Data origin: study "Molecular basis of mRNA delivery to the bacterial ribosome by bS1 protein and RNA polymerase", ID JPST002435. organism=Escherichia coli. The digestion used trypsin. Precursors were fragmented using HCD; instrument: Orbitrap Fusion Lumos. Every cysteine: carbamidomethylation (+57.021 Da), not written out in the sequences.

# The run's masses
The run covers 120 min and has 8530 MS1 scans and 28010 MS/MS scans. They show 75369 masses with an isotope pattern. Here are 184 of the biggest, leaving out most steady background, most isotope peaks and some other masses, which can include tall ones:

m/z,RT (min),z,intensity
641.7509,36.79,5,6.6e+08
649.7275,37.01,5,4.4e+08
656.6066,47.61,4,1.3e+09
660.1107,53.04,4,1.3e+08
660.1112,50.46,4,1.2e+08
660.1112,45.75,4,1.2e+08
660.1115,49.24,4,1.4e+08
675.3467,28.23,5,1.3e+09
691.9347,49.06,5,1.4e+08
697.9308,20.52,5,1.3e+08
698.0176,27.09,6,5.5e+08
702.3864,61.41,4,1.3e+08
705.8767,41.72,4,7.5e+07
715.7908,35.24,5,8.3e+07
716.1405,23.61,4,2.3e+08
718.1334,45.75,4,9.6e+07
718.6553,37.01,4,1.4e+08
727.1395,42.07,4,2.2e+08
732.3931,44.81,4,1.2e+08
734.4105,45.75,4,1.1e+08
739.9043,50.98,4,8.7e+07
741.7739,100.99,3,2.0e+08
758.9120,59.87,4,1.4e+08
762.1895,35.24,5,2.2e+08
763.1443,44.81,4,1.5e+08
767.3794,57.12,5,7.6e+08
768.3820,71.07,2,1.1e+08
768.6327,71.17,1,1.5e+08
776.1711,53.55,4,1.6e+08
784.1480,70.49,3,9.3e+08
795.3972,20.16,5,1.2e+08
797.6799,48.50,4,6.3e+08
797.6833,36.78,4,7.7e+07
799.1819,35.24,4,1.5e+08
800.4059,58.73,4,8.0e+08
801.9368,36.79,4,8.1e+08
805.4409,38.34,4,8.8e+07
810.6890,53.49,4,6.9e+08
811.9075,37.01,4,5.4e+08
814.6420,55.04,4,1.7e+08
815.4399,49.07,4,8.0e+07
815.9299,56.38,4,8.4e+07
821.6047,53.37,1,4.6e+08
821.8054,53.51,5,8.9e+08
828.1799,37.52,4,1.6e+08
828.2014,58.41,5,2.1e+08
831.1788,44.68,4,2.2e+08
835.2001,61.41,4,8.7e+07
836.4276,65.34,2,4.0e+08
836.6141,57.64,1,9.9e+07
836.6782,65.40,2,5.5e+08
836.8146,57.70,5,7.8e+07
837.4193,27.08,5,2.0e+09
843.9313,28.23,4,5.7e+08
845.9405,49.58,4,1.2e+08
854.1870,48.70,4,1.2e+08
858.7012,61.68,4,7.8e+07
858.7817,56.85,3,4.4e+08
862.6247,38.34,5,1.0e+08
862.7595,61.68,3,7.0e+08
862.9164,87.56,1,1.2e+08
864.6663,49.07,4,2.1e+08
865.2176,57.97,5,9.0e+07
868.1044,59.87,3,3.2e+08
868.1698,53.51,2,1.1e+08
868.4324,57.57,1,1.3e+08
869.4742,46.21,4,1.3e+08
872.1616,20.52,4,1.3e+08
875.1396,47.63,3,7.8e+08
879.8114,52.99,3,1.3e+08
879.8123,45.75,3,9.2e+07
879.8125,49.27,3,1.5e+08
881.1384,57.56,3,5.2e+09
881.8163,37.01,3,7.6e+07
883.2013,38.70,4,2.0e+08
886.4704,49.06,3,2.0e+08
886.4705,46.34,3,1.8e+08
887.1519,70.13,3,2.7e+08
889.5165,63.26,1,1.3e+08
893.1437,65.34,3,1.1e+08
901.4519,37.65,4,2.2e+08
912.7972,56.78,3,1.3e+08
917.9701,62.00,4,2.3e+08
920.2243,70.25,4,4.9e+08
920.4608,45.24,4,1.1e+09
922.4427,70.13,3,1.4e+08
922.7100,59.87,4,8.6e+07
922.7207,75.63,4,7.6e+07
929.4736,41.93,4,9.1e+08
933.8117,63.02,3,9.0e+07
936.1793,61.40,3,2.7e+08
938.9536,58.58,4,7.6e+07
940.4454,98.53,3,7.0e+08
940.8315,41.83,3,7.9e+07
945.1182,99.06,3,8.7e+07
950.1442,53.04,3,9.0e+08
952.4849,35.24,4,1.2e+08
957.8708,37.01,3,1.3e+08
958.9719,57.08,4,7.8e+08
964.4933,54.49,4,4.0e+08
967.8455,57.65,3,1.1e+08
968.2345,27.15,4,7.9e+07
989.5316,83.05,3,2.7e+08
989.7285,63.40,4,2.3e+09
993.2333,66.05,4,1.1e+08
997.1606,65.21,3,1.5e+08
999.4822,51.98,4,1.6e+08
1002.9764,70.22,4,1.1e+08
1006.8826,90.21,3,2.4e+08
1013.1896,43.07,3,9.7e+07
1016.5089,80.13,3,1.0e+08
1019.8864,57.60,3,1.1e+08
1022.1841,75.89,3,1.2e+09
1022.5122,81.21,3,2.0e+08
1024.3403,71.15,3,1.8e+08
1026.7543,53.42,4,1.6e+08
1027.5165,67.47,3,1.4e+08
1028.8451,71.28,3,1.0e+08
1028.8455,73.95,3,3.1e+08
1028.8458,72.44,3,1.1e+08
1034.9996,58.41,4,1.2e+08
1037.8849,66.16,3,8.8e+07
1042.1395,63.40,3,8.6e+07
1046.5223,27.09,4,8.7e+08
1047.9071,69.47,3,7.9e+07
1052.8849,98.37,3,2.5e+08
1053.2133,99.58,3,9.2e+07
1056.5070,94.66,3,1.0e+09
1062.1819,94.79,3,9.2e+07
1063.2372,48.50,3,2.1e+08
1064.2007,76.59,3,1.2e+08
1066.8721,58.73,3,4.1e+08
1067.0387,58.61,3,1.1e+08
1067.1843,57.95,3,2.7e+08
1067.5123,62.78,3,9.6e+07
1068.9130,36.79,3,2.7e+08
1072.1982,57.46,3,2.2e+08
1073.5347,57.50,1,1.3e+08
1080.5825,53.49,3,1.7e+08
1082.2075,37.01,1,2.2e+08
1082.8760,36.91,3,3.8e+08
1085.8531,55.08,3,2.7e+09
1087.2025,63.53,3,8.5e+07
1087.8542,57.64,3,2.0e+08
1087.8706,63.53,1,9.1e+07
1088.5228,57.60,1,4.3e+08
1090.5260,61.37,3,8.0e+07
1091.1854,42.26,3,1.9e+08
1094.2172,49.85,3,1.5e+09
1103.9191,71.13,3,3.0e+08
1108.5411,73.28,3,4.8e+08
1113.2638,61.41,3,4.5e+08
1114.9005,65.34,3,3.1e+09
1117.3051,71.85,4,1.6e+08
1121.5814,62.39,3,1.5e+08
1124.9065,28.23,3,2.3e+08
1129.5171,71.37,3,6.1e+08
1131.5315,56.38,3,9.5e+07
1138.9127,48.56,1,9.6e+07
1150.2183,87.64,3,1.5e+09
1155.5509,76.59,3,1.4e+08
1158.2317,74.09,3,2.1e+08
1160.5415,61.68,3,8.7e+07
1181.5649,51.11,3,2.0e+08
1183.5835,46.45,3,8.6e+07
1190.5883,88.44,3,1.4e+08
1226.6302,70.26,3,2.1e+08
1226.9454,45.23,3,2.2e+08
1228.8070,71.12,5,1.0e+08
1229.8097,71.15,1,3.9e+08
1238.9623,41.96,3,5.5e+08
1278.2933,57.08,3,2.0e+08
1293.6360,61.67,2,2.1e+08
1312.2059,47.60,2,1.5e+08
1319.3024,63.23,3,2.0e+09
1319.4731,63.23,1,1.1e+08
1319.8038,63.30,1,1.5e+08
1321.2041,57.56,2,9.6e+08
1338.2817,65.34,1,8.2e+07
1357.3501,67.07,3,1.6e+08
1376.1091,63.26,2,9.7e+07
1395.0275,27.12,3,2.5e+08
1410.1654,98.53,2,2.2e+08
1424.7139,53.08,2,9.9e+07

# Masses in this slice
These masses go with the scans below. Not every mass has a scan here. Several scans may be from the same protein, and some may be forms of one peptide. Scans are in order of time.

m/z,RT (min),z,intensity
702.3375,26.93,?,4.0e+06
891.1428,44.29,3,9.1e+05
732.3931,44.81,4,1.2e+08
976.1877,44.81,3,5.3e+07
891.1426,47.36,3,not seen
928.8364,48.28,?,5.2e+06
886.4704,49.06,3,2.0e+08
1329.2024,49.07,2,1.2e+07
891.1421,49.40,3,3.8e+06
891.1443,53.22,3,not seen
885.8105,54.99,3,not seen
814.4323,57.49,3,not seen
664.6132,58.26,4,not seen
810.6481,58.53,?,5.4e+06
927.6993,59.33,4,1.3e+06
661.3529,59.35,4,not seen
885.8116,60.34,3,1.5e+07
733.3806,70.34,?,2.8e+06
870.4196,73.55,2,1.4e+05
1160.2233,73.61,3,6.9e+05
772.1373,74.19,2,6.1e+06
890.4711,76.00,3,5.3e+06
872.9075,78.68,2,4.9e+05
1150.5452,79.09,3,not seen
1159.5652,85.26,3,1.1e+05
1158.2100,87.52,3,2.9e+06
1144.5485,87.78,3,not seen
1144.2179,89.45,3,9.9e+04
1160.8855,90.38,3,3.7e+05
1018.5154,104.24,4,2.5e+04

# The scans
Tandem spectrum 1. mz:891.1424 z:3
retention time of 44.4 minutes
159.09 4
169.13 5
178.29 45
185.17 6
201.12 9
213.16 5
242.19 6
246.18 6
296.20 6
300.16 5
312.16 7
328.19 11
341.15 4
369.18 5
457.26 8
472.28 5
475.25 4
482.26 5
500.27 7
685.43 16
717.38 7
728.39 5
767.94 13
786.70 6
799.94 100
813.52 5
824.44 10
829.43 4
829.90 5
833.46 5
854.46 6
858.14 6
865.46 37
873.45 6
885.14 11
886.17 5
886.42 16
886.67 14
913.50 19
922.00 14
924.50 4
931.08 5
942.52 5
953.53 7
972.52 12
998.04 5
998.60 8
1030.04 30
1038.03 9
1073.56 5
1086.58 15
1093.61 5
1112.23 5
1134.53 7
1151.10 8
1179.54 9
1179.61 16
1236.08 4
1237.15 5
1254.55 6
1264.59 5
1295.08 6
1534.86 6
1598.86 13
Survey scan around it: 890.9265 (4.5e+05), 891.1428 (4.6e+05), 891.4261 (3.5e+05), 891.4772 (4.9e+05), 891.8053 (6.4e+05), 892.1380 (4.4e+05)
Explained peaks: no assignments
Ranking: no peptide assigned

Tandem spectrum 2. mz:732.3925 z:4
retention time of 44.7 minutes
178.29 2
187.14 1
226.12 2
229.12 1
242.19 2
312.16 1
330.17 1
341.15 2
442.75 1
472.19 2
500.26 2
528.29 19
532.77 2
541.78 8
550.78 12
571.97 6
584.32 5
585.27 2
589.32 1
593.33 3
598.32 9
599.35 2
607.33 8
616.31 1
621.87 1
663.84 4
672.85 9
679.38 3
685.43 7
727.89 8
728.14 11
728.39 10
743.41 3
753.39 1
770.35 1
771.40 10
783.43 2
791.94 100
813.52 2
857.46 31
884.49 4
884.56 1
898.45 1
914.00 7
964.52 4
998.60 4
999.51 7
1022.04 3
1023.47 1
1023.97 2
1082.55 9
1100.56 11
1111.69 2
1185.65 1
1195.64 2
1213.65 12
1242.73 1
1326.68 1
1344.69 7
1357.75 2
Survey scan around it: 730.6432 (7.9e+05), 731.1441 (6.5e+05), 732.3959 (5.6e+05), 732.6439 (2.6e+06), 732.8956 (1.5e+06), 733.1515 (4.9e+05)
Explained peaks: {"y7": 685.43, "y8 +K": 813.52, "y9 +A": 884.56, "y10 +N": 998.60, "y11 +I": 1111.69, "y12 +M": 1242.73, "y12++": 621.87, "y13 +D": 1357.75, "y13++": 679.38, "y14++ +Q": 743.41, "y15++ +P": 791.94, "y15+++": 528.29, "y16++ +M": 857.46, "y16+++": 571.97, "y17++ +L": 914.00, "y18++ +T": 964.52, "y19++ +D": 1022.04, "b5": 599.35, "b7 +GD": 771.40, "b8 +L": 884.49, "b8++": 442.75, "b9 +D": 999.51, "b9++": 500.26, "b10 +T": 1100.56, "b10++": 550.78, "b11 +L": 1213.65, "b11++": 607.33, "b12 +M": 1344.69, "b12++": 672.85, "y15-NH3++": 783.43, "b7-H2O": 753.39, "b10-H2O": 1082.55, "b10-H2O++": 541.78, "b11-H2O": 1195.64, "b11-H2O++": 598.32, "b12-H2O": 1326.68, "b12-H2O++": 663.84, "a11": 1185.65, "precursor-H2O++++": 727.89, "precursor-NH3++++": 728.14, "int PQ": 226.12, "int DL": 229.12, "int LDT-H2O": 312.16, "int LDT": 330.17, "int PQD": 341.15, "int MPQD": 472.19, "int PQDMI": 585.27, "precursor-NH3++++ iso1": 728.39}
Ranking:
- ERLSLGDLDTLMPQDMINAKPISAAVK | 0.99
Protein: DNA-directed RNA polymerase subunit beta (rpoB, P0A8V4)

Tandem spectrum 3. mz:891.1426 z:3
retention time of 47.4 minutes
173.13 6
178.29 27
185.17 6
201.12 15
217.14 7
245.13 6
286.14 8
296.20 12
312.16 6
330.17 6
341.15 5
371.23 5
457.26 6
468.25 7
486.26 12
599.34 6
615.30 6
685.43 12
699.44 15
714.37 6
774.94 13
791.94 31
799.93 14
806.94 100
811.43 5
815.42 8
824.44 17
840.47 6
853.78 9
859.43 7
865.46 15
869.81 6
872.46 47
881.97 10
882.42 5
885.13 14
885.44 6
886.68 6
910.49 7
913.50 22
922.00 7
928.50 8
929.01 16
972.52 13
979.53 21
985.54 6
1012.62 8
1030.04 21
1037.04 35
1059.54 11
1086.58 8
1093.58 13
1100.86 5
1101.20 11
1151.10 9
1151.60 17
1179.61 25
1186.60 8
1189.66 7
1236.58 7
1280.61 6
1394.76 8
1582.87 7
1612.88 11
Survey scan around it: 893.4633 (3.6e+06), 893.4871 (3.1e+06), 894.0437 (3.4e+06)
Explained peaks: {"y7": 685.43, "y10 +NAK(me)": 1012.62, "y15": 1612.88, "y15++": 806.94, "y16++ +M": 872.46, "y17++ +L": 929.01, "y18++ +T": 979.53, "y19++ +D": 1037.04, "y20++ +L": 1093.58, "y21++ +D": 1151.10, "y22++ +G": 1179.61, "y23+++ +L": 824.44, "b2 +LS": 201.12, "b4 +LG": 371.23, "b5 +D": 486.26, "b6 +L": 599.34, "b7 +D": 714.37, "b8 +T": 815.42, "b9 +L": 928.50, "b10 +M": 1059.54, "y15-CH4SO++": 774.94, "y16-CH4SO++": 840.47, "b3-H2O": 296.20, "b5-H2O": 468.25, "b9-H2O": 910.49, "a2": 173.13, "precursor-CH4SO+++": 869.81, "precursor-H2O+++": 885.13, "int LM-CO": 217.14, "int LM": 245.13, "int LGD": 286.14, "int LDT-H2O": 312.16, "int LDT": 330.17, "int PQD": 341.15, "y21++ iso1": 1151.60}
Ranking:
- LSLGDLDTLMPQDM(ox)INAK(me)PISAAVK | 0.20
- LSLGDLDTLMPQDM(ox)INAKPISAAVK(me) | 0.05
Same sequence; the site is what is uncertain.
Protein: DNA-directed RNA polymerase subunit beta (rpoB, P0A8V4), if the peptide is right

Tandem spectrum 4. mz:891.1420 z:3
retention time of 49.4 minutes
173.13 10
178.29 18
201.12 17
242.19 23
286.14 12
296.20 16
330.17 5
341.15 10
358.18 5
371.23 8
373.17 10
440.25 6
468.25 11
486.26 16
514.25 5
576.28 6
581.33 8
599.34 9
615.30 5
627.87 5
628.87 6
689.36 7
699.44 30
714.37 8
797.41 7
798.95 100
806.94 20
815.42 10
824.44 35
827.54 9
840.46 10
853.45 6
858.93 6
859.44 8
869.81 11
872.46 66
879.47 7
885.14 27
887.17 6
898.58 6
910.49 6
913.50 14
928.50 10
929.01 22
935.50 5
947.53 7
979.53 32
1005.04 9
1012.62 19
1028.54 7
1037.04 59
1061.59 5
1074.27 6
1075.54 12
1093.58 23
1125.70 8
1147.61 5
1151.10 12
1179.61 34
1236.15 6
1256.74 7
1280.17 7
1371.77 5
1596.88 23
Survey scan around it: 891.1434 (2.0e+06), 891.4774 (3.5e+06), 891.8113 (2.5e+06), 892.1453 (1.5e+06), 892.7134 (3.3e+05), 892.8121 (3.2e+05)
Explained peaks: {"y7": 699.44, "y8 +K": 827.54, "y9 +A": 898.58, "y10 +N": 1012.62, "y11 +I": 1125.70, "y12 +M": 1256.74, "y12++": 628.87, "y13 +D": 1371.77, "y15 +PQ": 1596.88, "y15++": 798.95, "y16++ +M(ox)": 872.46, "y17++ +L": 929.01, "y18++ +T": 979.53, "y19++ +D": 1037.04, "y20++ +L": 1093.58, "y21++ +D": 1151.10, "y22++ +G": 1179.61, "y23++ +L": 1236.15, "y23+++": 824.44, "y24+++ +S": 853.45, "b2 +LS": 201.12, "b4 +LG": 371.23, "b5 +D": 486.26, "b6 +L": 599.34, "b7 +D": 714.37, "b8 +T": 815.42, "b9 +L": 928.50, "b10 +M(ox)": 1075.54, "y2-H2O": 242.19, "y16-CH4SO++": 840.46, "y18-CH4SO++": 947.53, "y19-CH4SO++": 1005.04, "y20-CH4SO++": 1061.59, "y22-CH4SO++": 1147.61, "b3-H2O": 296.20, "b5-H2O": 468.25, "b6-H2O": 581.33, "b8-H2O": 797.41, "b9-H2O": 910.49, "a2": 173.13, "precursor-CH4SO+++": 869.81, "precursor-H2O+++": 885.14, "int LGD": 286.14, "int LDT": 330.17, "int PQD": 341.15, "int LM(ox)P": 358.18, "int SLGD": 373.17, "int PISAA": 440.25}
Ranking:
- LSLGDLDTLM(ox)PQDMINAKPISAAVK(me) | 0.50
Protein: DNA-directed RNA polymerase subunit beta (rpoB, P0A8V4), if the peptide is right

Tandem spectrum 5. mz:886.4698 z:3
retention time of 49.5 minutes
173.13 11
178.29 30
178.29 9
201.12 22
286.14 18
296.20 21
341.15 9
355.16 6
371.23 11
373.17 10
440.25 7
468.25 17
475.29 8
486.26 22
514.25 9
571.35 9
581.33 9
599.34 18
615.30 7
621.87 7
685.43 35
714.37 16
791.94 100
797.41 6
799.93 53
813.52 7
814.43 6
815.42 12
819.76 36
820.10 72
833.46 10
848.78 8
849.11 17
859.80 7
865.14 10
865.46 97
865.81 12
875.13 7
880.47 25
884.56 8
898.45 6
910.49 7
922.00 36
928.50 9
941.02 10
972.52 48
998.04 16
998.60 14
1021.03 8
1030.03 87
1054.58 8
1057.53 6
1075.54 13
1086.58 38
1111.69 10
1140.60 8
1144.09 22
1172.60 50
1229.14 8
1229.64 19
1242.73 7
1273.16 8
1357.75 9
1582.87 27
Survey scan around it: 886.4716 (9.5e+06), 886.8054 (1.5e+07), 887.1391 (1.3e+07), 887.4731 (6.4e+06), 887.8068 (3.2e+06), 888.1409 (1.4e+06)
Relative to scan 2, this peptide measures about 269.15 Da lighter. The peaks in common include that scan's y8, y9, y10, y11, y12, y12++, y13 and y15++. Shifted by that mass: that scan's b12 to 1075.54 (b10 here).
Explained peaks: {"y5": 475.29, "y7 +PI": 685.43, "y8 +K": 813.52, "y9 +A": 884.56, "y10 +N": 998.60, "y11 +I": 1111.69, "y12 +M": 1242.73, "y12++": 621.87, "y13 +D": 1357.75, "y15 +PQ": 1582.87, "y15++": 791.94, "y16++ +M(ox)": 865.46, "y17++ +L": 922.00, "y18++ +T": 972.52, "y19++ +D": 1030.03, "y20++ +L": 1086.58, "y21++ +D": 1144.09, "y23++ +LG": 1229.14, "y23+++": 819.76, "y24+++ +S": 848.78, "b2 +LS": 201.12, "b4 +LG": 371.23, "b5 +D": 486.26, "b6 +L": 599.34, "b7 +D": 714.37, "b8 +T": 815.42, "b9 +L": 928.50, "b10 +M(ox)": 1075.54, "y6-NH3": 571.35, "y16-CH4SO++": 833.46, "y19-CH4SO++": 998.04, "y19-H2O++": 1021.03, "y20-CH4SO++": 1054.58, "b3-H2O": 296.20, "b5-H2O": 468.25, "b6-H2O": 581.33, "b8-H2O": 797.41, "b9-H2O": 910.49, "b10-H2O": 1057.53, "a2": 173.13, "precursor-CH4SO+++": 865.14, "precursor-H2O+++": 880.47, "int LGD": 286.14, "int PQD": 341.15, "int SLGD": 373.17, "int PISAA": 440.25, "y23+++ iso1": 820.10, "y24+++ iso1": 849.11, "y23++ iso1": 1229.64}
Ranking:
- LSLGDLDTLM(ox)PQDMINAKPISAAVK | 0.99
Protein: DNA-directed RNA polymerase subunit beta (rpoB, P0A8V4)

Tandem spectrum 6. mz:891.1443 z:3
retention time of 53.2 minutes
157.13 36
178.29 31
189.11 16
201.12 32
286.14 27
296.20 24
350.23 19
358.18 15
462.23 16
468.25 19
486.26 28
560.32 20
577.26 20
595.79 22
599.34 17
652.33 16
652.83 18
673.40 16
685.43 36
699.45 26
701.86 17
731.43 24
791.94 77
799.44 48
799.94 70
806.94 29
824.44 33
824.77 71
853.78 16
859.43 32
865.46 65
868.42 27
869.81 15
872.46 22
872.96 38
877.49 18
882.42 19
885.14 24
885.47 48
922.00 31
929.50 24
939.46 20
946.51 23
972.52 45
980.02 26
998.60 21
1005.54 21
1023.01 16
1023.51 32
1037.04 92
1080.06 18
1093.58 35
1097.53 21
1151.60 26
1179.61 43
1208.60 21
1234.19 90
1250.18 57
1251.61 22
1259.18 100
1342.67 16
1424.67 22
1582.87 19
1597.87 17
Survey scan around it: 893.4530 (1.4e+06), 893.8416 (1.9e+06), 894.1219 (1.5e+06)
Explained peaks: no assignments
Ranking: unassigned

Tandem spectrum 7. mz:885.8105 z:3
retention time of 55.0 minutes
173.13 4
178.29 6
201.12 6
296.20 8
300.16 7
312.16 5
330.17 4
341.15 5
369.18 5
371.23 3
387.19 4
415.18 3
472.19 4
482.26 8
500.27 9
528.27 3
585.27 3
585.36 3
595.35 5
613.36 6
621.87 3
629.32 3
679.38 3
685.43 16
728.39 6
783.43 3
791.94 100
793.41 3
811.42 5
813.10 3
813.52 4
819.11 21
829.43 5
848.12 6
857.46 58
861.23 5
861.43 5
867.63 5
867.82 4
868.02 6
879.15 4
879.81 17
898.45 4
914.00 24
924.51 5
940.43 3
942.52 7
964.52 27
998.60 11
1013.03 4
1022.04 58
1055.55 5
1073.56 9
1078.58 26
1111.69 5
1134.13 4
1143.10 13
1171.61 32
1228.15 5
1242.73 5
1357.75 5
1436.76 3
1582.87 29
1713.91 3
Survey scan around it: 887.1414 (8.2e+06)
Explained peaks: no assignments
Ranking: unknown

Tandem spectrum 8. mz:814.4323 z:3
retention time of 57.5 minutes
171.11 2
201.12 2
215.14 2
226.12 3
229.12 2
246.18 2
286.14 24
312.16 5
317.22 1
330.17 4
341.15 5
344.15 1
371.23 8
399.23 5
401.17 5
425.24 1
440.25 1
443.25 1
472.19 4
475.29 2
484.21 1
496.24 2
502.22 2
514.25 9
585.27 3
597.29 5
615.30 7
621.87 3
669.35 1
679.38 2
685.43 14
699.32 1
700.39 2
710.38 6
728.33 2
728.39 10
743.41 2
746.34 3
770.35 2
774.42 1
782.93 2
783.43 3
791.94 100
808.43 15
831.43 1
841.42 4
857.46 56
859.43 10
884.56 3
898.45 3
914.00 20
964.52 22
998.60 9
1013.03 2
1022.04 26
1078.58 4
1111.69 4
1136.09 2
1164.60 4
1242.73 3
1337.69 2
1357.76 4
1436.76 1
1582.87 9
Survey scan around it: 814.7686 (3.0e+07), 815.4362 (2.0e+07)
Relative to scan 2, the neutral mass is about 485.27 Da lighter. Recurring here: that scan's y13, y13++, y14++, y15++, y16++, y17++, y18++ and y19++. Moved by the same mass: that scan's b7 to 286.14 (b3 here), b8 to 399.23 (b4 here), b9 to 514.25 (b5 here), b10 to 615.30 (b6 here), b11 to 728.39 (b7 here).
Explained peaks: {"y2 +VK": 246.18, "y3 +A": 317.22, "y5 +SA": 475.29, "y7 +PI": 685.43, "y9 +AK": 884.56, "y10 +N": 998.60, "y11 +I": 1111.69, "y12 +M": 1242.73, "y12++": 621.87, "y13 +D": 1357.76, "y13++": 679.38, "y14++ +Q": 743.41, "y15 +P": 1582.87, "y15++": 791.94, "y16++ +M": 857.46, "y17++ +L": 914.00, "y18++ +T": 964.52, "y19++ +D": 1022.04, "y20++ +L": 1078.58, "y21++ +D": 1136.09, "y22++ +G": 1164.60, "b2 +LG": 171.11, "b3 +D": 286.14, "b4 +L": 399.23, "b5 +D": 514.25, "b6 +T": 615.30, "b7 +L": 728.39, "b8 +M": 859.43, "y4-NH3": 371.23, "y15-H2O++": 782.93, "y15-NH3++": 783.43, "y19-H2O++": 1013.03, "b5-H2O": 496.24, "b6-H2O": 597.29, "b7-H2O": 710.38, "b8-H2O": 841.42, "a7": 700.39, "a8": 831.43, "precursor-H2O+++": 808.43, "int IS": 201.12, "int TL": 215.14, "int PQ": 226.12, "int DL": 229.12, "int LDT-H2O": 312.16, "int LDT": 330.17, "int PQD": 341.15, "int DLD": 344.15, "int GDLD": 401.17, "int PISAA": 440.25, "int LDTL": 443.25, "int MPQD": 472.19, "int PQDMI": 585.27, "int PQDMIN": 699.32}
Ranking:
- LGDLDTLMPQDMINAKPISAAVK | 0.99
Protein: DNA-directed RNA polymerase subunit beta (rpoB, P0A8V4)

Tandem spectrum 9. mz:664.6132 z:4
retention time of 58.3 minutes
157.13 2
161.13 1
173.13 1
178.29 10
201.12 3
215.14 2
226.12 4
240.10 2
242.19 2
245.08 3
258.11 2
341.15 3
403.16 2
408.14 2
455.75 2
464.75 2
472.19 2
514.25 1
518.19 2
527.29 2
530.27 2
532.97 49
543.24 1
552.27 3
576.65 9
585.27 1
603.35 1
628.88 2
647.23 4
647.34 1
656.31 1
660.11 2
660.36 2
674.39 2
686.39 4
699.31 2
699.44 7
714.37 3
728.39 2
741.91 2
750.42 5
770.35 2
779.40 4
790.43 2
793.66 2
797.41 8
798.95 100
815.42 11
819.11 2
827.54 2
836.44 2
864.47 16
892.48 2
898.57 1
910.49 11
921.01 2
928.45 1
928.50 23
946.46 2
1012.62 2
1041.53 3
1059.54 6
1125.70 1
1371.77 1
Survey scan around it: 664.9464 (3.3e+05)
Explained peaks: no assignments
Ranking: not identified

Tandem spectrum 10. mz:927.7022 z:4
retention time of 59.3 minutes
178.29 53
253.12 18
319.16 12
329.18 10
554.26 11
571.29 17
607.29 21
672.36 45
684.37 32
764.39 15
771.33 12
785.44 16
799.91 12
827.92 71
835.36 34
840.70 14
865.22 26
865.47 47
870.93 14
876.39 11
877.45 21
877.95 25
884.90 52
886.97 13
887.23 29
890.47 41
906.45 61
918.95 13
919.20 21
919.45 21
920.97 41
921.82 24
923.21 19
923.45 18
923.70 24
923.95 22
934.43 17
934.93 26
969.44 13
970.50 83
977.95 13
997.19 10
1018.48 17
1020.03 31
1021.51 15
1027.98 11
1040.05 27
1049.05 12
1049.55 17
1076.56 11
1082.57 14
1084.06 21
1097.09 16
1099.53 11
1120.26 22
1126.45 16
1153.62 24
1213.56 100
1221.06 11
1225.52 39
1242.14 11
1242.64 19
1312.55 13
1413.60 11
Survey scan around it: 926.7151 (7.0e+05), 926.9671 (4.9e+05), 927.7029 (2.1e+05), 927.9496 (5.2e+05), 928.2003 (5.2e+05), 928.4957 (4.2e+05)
Explained peaks: {"y8": 969.44, "y10 +PF": 1213.56, "y10++": 607.29, "y15++": 827.92, "y16++ +V": 877.45, "y17++ +S": 920.97, "y18++ +V": 970.50, "y19++ +V": 1020.03, "y20++ +Q": 1084.06, "y23++ +STQ": 1242.14, "b9": 1126.45, "b10 +V": 1225.52, "b11 +S": 1312.55, "b12 +T": 1413.60, "b13++ +Q": 771.33, "b14++ +Q": 835.36, "b15++ +V": 884.90, "b16++ +V": 934.43, "b17++ +S": 977.95, "b15-NH3++": 876.39, "b18-H2O++": 1018.48, "int GASL": 329.18, "y16++ iso1": 877.95, "b16++ iso1": 934.93, "y23++ iso1": 1242.64}
Ranking:
- SRDQVDYM(ox)DVSTQQVVSVGASLIPFLEHDDANR | 0.90
Protein: DNA-directed RNA polymerase subunit beta (rpoB, P0A8V4)

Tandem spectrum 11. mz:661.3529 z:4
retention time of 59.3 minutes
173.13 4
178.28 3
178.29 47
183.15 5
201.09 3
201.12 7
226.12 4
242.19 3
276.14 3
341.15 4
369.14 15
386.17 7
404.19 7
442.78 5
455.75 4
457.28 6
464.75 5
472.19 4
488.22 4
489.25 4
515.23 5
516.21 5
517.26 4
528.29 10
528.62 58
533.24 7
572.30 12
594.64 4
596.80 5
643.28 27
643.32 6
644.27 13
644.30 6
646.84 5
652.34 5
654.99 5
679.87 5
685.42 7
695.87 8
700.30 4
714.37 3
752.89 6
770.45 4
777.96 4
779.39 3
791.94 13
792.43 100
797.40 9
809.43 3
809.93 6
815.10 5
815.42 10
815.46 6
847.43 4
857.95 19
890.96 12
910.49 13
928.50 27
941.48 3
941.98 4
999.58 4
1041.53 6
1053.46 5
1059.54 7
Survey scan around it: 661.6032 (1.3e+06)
Relative to scan 5, this peptide measures about 15.01 Da lighter. The peaks in common include that scan's b2, b7, b8, b9 and y7. Moved by the same mass, divided by the ion's charge: scan 5's y16++ to 857.95.
Explained peaks: {"y7": 685.42, "y9++ +AK": 442.78, "y10 +N(deam)": 999.58, "y13++ +DMI": 679.87, "y15++ +PQ": 792.43, "y15+++": 528.62, "y16++ +M": 857.95, "y16+++": 572.30, "b2 +LS": 201.12, "b7": 714.37, "b8 +T": 815.42, "b9 +L": 928.50, "b10 +M": 1059.54, "y5-H2O": 457.28, "b8-H2O": 797.40, "b9-H2O": 910.49, "b10-H2O": 1041.53, "a2": 173.13, "int PQ": 226.12, "int PQD": 341.15, "int MPQD": 472.19, "int QDMI": 488.22, "int PQDMIN(deam)": 700.30}
Ranking:
- LSLGDLDTLMPQDMIN(deam)AKPISAAVK | 0.90
Protein: DNA-directed RNA polymerase subunit beta (rpoB, P0A8V4)

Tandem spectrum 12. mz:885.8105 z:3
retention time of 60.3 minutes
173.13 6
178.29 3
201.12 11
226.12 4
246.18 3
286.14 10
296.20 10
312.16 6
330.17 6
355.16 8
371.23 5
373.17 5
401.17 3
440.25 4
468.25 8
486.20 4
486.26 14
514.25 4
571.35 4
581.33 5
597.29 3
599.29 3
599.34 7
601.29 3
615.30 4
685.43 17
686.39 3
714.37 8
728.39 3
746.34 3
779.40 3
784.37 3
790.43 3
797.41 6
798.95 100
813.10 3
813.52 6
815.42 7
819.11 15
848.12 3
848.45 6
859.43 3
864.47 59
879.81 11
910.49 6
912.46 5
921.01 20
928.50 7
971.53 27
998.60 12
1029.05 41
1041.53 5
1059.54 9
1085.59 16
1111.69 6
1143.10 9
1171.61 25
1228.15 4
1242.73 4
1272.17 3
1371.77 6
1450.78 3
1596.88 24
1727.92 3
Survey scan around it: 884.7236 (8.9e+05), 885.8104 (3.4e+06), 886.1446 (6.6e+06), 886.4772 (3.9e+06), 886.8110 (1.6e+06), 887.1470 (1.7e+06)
Explained peaks: no assignments
Ranking: no reliable match

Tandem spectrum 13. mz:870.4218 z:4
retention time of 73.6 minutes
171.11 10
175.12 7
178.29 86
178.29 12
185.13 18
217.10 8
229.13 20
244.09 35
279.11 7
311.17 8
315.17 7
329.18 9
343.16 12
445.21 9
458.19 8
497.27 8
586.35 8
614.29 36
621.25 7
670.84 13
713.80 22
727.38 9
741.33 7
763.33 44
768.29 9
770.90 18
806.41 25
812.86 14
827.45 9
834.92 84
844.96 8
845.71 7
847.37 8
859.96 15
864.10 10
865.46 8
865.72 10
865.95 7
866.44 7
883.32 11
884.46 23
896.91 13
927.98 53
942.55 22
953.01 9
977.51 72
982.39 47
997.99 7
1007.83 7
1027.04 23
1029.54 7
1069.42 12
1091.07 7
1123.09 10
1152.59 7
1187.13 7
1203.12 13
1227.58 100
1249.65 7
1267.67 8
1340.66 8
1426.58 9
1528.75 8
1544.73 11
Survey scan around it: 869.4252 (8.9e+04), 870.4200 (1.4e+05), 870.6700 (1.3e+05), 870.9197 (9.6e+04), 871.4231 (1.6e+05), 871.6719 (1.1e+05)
Explained peaks: no assignments
Ranking: none found

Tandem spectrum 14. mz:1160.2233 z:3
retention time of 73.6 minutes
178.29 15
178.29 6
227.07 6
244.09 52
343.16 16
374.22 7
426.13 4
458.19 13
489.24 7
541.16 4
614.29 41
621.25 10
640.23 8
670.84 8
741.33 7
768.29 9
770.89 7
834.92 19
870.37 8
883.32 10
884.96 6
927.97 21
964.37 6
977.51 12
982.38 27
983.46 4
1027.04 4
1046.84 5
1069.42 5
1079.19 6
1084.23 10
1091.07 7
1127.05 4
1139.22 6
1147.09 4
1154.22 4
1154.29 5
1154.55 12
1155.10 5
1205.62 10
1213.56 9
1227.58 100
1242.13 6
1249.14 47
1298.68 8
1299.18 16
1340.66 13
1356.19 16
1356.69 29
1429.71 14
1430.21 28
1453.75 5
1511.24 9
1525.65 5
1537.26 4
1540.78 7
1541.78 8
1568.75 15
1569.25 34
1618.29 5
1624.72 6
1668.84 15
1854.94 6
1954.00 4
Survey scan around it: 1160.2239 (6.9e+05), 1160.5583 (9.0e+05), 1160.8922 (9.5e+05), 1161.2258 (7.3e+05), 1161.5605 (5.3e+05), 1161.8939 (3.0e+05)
Explained peaks: {"y3 +ANR(me)": 374.22, "y4 +D": 489.24, "y6 +HD": 741.33, "y7 +E": 870.37, "y8 +L": 983.46, "y10 +PF": 1227.58, "y10++": 614.29, "y11 +I": 1340.66, "y11++": 670.84, "y12 +L": 1453.75, "y13 +S": 1540.78, "y13++": 770.89, "y15 +GA": 1668.84, "y15++": 834.92, "y17 +SV": 1854.94, "y17++": 927.97, "y18 +V": 1954.00, "y18++": 977.51, "y19++ +V": 1027.04, "y20++ +Q": 1091.07, "y21++ +Q": 1155.10, "y22++ +T": 1205.62, "y23++ +S": 1249.14, "y24++ +V": 1298.68, "y25++ +D": 1356.19, "y26++ +M(ox)": 1429.71, "y27++ +Y": 1511.24, "y28++ +D": 1568.75, "y29++ +V": 1618.29, "y29+++": 1079.19, "b2 +DQ": 244.09, "b3 +V": 343.16, "b4 +D": 458.19, "b5 +Y": 621.25, "b6 +M(ox)": 768.29, "b7 +D": 883.32, "b8 +V": 982.38, "b9 +S": 1069.42, "b13": 1525.65, "b14 +V": 1624.72, "b2-NH3": 227.07, "b8-H2O": 964.37, "precursor-H2O+++": 1154.22, "precursor-NH3+++": 1154.55, "int DYM(ox)": 426.13, "int DYM(ox)D": 541.16, "y24++ iso1": 1299.18, "y25++ iso1": 1356.69, "y26++ iso1": 1430.21, "y13 iso1": 1541.78, "y28++ iso1": 1569.25}
Ranking:
- DQVDYM(ox)DVSTQQVVSVGASLIPFLEHDDANR(me) | 0.60
- DQVDYM(ox)DVSTQQVVSVGASLIPFLEHDD(me)ANR | 0.25
Same sequence; the site is what is uncertain.
Protein: DNA-directed RNA polymerase subunit beta (rpoB, P0A8V4)

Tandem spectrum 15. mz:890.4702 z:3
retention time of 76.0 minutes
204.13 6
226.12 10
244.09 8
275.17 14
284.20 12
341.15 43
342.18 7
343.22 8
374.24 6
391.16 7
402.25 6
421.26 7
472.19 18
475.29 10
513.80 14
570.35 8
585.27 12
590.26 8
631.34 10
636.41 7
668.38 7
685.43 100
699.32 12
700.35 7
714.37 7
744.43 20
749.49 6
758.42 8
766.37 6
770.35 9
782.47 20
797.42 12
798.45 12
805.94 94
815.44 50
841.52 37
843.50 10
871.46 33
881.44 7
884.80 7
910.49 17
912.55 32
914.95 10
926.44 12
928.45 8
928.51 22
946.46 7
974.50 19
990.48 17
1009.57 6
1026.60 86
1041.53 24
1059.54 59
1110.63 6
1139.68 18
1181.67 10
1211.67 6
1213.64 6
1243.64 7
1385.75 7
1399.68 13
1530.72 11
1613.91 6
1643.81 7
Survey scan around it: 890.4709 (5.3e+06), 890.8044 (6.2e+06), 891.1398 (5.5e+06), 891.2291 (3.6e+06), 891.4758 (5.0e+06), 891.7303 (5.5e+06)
Against scan 5, this peptide measures about 12.00 Da heavier. Recurring here: that scan's b7, b9, y5 and y7. Moved by the same mass, divided by the ion's charge: that scan's y16++ to 871.46.
Explained peaks: {"y5": 475.29, "y7 +PI": 685.43, "y7++": 343.22, "y8 +K(fo)": 841.52, "y8++": 421.26, "y9 +A": 912.55, "y10 +N": 1026.60, "y10++": 513.80, "y11 +I": 1139.68, "y11++": 570.35, "y13 +DM": 1385.75, "y15++ +PQ": 805.94, "y16++ +M": 871.46, "b7": 714.37, "b9 +TL": 928.51, "b10 +M": 1059.54, "b13 +PQD": 1399.68, "b14 +M": 1530.72, "b15 +I": 1643.81, "y10-NH3": 1009.57, "b9-H2O": 910.49, "precursor-NH3+++": 884.80, "int PQ": 226.12, "int QD": 244.09, "int PQD": 341.15, "int NAK(fo)": 342.18, "int MPQD": 472.19, "int PQDMI": 585.27, "int PQDMIN": 699.32}
Ranking:
- LSLGDLDTLMPQDMINAK(fo)PISAAVK | 0.90
Protein: DNA-directed RNA polymerase subunit beta (rpoB, P0A8V4)

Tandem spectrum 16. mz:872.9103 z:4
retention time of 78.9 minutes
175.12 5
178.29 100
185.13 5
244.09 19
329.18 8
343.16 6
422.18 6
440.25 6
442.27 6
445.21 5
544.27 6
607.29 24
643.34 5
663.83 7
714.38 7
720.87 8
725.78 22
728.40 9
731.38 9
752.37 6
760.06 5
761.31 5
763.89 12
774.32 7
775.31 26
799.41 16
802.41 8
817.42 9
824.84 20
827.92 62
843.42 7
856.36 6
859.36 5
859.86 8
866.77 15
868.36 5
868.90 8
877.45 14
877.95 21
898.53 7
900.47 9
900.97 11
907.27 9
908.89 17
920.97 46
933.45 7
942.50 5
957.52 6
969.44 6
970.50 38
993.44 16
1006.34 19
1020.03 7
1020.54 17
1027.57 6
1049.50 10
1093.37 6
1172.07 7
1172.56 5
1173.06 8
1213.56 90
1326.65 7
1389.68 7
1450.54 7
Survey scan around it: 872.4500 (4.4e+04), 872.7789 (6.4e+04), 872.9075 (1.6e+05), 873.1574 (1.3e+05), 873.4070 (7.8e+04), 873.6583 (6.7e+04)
Compared with scan 10, this peptide measures about 219.17 Da lighter. Shared peaks include scan 10's y8, y10, y10++, y15++, y16++, y17++, y18++ and y19++. Moved by the same mass: that scan's b9 to 907.27 (b7 here), b10 to 1006.34 (b8 here), b11 to 1093.37 (b9 here).
Explained peaks: {"y1 +R": 175.12, "y7": 856.36, "y8 +L": 969.44, "y10 +PF": 1213.56, "y10++": 607.29, "y11 +I": 1326.65, "y11++": 663.83, "y13++ +SL": 763.89, "y14++ +A": 799.41, "y15++ +G": 827.92, "y16++ +V": 877.45, "y17++ +S": 920.97, "y18++ +V": 970.50, "y19++ +V": 1020.03, "y28+++": 1049.50, "b2 +DQ": 244.09, "b3 +V": 343.16, "b7": 907.27, "b8 +V": 1006.34, "b9 +S": 1093.37, "b12 +TQQ": 1450.54, "int GASL": 329.18, "int STQQ": 445.21, "y16++ iso1": 877.95}
Ranking:
- DQVDYM(ox)DVSTQQVVSVGASLIPFLEHDDANR, carrying an aluminium ion in place of three protons (+23.958 Da) at an undetermined site | 0.90
Protein: DNA-directed RNA polymerase subunit beta (rpoB, P0A8V4)

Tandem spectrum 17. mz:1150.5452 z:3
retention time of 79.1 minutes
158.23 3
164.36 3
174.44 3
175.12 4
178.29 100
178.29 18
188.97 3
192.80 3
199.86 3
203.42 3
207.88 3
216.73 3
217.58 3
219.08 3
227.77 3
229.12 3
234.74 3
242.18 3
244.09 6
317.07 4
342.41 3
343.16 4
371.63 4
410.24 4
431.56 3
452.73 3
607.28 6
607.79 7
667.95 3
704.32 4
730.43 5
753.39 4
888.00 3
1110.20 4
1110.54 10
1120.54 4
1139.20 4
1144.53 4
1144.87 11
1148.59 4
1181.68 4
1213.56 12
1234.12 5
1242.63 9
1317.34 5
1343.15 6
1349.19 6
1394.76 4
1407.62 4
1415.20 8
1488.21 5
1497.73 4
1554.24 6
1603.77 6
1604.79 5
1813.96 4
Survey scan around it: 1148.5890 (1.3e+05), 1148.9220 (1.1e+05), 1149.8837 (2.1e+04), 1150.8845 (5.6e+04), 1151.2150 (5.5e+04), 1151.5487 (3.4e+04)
Explained peaks: {"y1 +R": 175.12, "y10": 1213.56, "y10++": 607.28, "y21++": 1148.59, "y23++ +ST": 1242.63, "y26++ +MDV": 1415.20, "y28++ +DY": 1554.24, "y29++ +V": 1603.77, "b2 +DQ": 244.09, "b3 +V": 343.16, "b27++": 1488.21, "y23-NH3++": 1234.12, "precursor-H2O+++": 1144.53, "precursor-NH3+++": 1144.87, "y10++ iso1": 607.79}
Ranking:
- DQVDYMDVSTQ(deam)QVVSVGASLIPFLEHDDANR | 0.45
- DQVDYMDVSTQQ(deam)VVSVGASLIPFLEHDDANR | 0.40
Same sequence; the site is what is uncertain.
Protein: DNA-directed RNA polymerase subunit beta (rpoB, P0A8V4), if the peptide is right

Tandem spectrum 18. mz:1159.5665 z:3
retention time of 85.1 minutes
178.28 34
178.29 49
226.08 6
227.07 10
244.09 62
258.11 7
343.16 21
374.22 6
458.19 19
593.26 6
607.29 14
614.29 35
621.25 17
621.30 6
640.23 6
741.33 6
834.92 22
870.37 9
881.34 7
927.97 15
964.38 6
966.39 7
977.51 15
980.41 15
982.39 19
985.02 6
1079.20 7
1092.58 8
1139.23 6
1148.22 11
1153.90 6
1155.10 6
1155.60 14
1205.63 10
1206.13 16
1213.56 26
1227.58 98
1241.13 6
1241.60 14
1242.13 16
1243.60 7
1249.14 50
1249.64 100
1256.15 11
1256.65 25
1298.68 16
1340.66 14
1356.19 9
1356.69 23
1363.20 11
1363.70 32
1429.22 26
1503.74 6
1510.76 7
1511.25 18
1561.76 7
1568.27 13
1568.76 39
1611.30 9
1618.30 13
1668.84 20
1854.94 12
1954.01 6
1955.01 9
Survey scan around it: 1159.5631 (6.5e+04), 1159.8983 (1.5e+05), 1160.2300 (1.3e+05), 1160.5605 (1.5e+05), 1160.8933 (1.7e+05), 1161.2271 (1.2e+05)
Explained peaks: no assignments
Ranking: no peptide assigned

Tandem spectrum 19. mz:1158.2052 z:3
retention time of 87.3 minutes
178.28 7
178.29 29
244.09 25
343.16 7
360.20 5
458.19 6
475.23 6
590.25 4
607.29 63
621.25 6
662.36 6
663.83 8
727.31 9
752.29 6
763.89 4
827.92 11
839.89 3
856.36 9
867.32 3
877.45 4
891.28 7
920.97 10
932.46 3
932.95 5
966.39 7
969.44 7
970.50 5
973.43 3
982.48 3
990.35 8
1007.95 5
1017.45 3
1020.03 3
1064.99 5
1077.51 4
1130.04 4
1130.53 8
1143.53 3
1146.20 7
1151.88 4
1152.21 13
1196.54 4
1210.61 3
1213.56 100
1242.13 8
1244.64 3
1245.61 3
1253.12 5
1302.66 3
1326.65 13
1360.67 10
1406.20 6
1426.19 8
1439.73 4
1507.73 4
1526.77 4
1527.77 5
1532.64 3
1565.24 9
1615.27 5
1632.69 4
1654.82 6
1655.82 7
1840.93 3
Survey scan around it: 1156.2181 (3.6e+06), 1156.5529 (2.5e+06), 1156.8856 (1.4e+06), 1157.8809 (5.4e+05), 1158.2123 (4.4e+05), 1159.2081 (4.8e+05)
Explained peaks: no assignments
Ranking: not identified

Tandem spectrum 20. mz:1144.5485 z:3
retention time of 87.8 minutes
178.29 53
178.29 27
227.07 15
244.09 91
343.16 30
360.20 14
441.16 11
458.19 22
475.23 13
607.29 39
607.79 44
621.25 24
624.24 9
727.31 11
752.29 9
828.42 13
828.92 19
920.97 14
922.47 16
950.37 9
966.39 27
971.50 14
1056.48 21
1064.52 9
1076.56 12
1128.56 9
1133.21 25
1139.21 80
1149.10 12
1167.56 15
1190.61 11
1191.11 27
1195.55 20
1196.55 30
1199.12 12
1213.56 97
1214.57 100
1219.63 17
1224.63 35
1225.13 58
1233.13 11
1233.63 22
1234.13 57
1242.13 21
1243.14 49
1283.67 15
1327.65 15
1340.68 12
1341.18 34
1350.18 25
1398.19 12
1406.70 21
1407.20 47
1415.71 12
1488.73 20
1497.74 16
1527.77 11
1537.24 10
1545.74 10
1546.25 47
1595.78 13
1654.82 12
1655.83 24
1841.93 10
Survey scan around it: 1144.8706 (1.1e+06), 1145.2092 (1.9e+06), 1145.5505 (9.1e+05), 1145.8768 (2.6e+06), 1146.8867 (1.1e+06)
Explained peaks: {"y3 +ANR": 360.20, "y4 +D": 475.23, "y6 +HD": 727.31, "y10": 1213.56, "y10++": 607.29, "y15": 1654.82, "y17++ +SV": 920.97, "y23++": 1233.63, "y25++ +DV": 1340.68, "b2 +DQ": 244.09, "b3 +V": 343.16, "b4 +D": 458.19, "b5 +Y": 621.25, "b6 +M": 752.29, "b8 +DV": 966.39, "y10-H2O": 1195.55, "y23-H2O++": 1224.63, "b2-NH3": 227.07, "b4-NH3": 441.16, "y10++ iso1": 607.79, "y10 iso1": 1214.57, "y23-H2O++ iso1": 1225.13, "y23++ iso1": 1234.13, "y25++ iso1": 1341.18, "y15 iso1": 1655.83}
Ranking:
- DQVDYMDVSTQ(-nh3)QVVSVGASLIPFLEHDDANR | 0.20
- DQVDYMDVSTQQ(-nh3)VVSVGASLIPFLEHDDANR | 0.20
Same sequence; the site is what is uncertain.
Protein: DNA-directed RNA polymerase subunit beta (rpoB, P0A8V4), if the peptide is right

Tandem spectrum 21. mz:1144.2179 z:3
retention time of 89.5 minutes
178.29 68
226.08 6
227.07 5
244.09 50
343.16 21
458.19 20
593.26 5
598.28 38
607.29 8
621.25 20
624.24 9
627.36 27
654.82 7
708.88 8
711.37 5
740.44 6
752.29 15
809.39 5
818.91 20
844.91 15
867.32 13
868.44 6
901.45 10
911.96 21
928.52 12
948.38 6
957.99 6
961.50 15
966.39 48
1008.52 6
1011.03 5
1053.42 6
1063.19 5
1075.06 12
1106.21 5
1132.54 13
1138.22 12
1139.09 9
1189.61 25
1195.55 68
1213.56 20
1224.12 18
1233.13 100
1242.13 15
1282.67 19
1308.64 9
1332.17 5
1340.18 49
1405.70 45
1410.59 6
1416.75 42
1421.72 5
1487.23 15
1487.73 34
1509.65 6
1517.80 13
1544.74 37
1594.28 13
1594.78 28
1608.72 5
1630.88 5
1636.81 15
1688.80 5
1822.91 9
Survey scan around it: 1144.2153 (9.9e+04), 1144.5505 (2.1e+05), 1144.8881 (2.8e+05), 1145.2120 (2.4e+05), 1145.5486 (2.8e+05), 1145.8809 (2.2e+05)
Explained peaks: no assignments
Ranking: no peptide assigned

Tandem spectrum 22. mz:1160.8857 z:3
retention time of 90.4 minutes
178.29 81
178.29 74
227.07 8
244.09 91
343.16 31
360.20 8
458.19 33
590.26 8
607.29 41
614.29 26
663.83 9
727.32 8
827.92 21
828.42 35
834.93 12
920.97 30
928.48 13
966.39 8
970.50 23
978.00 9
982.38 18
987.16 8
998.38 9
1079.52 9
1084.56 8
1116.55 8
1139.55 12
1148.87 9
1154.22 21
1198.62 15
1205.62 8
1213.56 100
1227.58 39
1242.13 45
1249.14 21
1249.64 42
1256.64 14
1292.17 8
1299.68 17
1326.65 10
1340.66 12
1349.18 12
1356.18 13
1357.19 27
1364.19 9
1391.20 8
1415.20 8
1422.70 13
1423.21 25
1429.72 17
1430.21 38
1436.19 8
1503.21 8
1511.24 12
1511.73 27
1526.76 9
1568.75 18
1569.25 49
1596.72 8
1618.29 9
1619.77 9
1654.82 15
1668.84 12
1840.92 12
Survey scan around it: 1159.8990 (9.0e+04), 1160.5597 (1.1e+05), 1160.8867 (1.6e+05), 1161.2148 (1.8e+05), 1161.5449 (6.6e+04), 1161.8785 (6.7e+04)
Explained peaks: no assignments
Ranking: unknown

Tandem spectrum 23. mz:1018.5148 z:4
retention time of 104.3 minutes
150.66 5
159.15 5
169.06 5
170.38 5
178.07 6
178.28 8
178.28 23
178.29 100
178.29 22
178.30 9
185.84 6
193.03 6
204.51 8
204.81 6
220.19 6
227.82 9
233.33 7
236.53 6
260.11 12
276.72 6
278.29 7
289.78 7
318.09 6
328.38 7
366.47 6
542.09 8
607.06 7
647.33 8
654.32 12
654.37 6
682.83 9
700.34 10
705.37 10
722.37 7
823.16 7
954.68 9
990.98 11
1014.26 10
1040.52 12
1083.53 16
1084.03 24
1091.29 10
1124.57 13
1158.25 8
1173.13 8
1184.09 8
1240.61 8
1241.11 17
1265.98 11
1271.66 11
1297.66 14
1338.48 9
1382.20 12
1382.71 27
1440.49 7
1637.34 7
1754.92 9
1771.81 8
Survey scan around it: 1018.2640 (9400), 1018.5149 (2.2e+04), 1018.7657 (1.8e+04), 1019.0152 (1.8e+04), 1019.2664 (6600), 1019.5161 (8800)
Explained peaks: {"y16++": 990.98, "y17++ +V": 1040.52, "y18++ +S": 1084.03, "y20++ +SL": 1184.09, "y21++ +N": 1241.11, "y22++ +I": 1297.66, "y24++ +GL": 1382.71, "y30+++": 1124.57, "y31+++ +T": 1158.25, "b2 +VC": 260.11, "b6": 700.34, "precursor-NH3++++": 1014.26}
Ranking:
- VCPIETPEGPNIGLINSLSVYAQTN(deam)EYGFLETPYRK | 0.60
- VCPIETPEGPNIGLINSLSVYAQ(deam)TNEYGFLETPYRK | 0.25
Same sequence; the site is what is uncertain.
Protein: DNA-directed RNA polymerase subunit beta (rpoB, P0A8V4)

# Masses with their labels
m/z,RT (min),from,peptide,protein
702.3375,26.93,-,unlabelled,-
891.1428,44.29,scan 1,unlabelled,-
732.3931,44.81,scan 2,ERLSLGDLDTLMPQDMINAKPISAAVK,rpoB
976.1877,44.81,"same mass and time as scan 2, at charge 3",ERLSLGDLDTLMPQDMINAKPISAAVK,rpoB
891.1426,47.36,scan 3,LSLGDLDTLMPQDM(ox)INAK(me)PISAAVK (only a guess),"rpoB, if the peptide is right"
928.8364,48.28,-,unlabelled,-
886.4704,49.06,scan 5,LSLGDLDTLM(ox)PQDMINAKPISAAVK,rpoB
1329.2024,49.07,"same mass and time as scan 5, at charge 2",LSLGDLDTLM(ox)PQDMINAKPISAAVK,rpoB
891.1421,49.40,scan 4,LSLGDLDTLM(ox)PQDMINAKPISAAVK(me) (only a guess),"rpoB, if the peptide is right"
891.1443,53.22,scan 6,unlabelled,-
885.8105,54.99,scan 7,unlabelled,-
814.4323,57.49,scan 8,LGDLDTLMPQDMINAKPISAAVK,rpoB
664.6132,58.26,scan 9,unlabelled,-
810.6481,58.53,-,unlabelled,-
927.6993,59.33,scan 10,SRDQVDYM(ox)DVSTQQVVSVGASLIPFLEHDDANR,rpoB
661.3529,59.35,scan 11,LSLGDLDTLMPQDMIN(deam)AKPISAAVK,rpoB
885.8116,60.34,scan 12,unlabelled,-
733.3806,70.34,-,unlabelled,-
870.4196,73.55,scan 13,unlabelled,-
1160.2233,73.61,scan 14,DQVDYM(ox)DVSTQQVVSVGASLIPFLEHDDANR(me) (site uncertain),rpoB
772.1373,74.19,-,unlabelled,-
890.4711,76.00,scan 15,LSLGDLDTLMPQDMINAK(fo)PISAAVK,rpoB
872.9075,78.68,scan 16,DQVDYM(ox)DVSTQQVVSVGASLIPFLEHDDANR with an aluminium ion in place of three protons (+23.958 Da) (unlocalised),rpoB
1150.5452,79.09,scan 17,DQVDYMDVSTQ(deam)QVVSVGASLIPFLEHDDANR (only a guess),"rpoB, if the peptide is right"
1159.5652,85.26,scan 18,unlabelled,-
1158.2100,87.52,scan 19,unlabelled,-
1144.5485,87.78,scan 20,DQVDYMDVSTQ(-nh3)QVVSVGASLIPFLEHDDANR (only a guess),"rpoB, if the peptide is right"
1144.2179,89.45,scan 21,unlabelled,-
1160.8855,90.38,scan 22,unlabelled,-
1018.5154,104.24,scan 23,VCPIETPEGPNIGLINSLSVYAQTN(deam)EYGFLETPYRK (site uncertain),rpoB

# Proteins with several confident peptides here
- Scans 2, 5, 8, 10, 11, 14, 15, 16 and 23: 6 peptides of DNA-directed RNA polymerase subunit beta (rpoB, P0A8V4). These scans cover residues 477-503, 558-593 and 646-678 of its 1342 residues. Scans 3, 4, 17 and 20 may belong here too.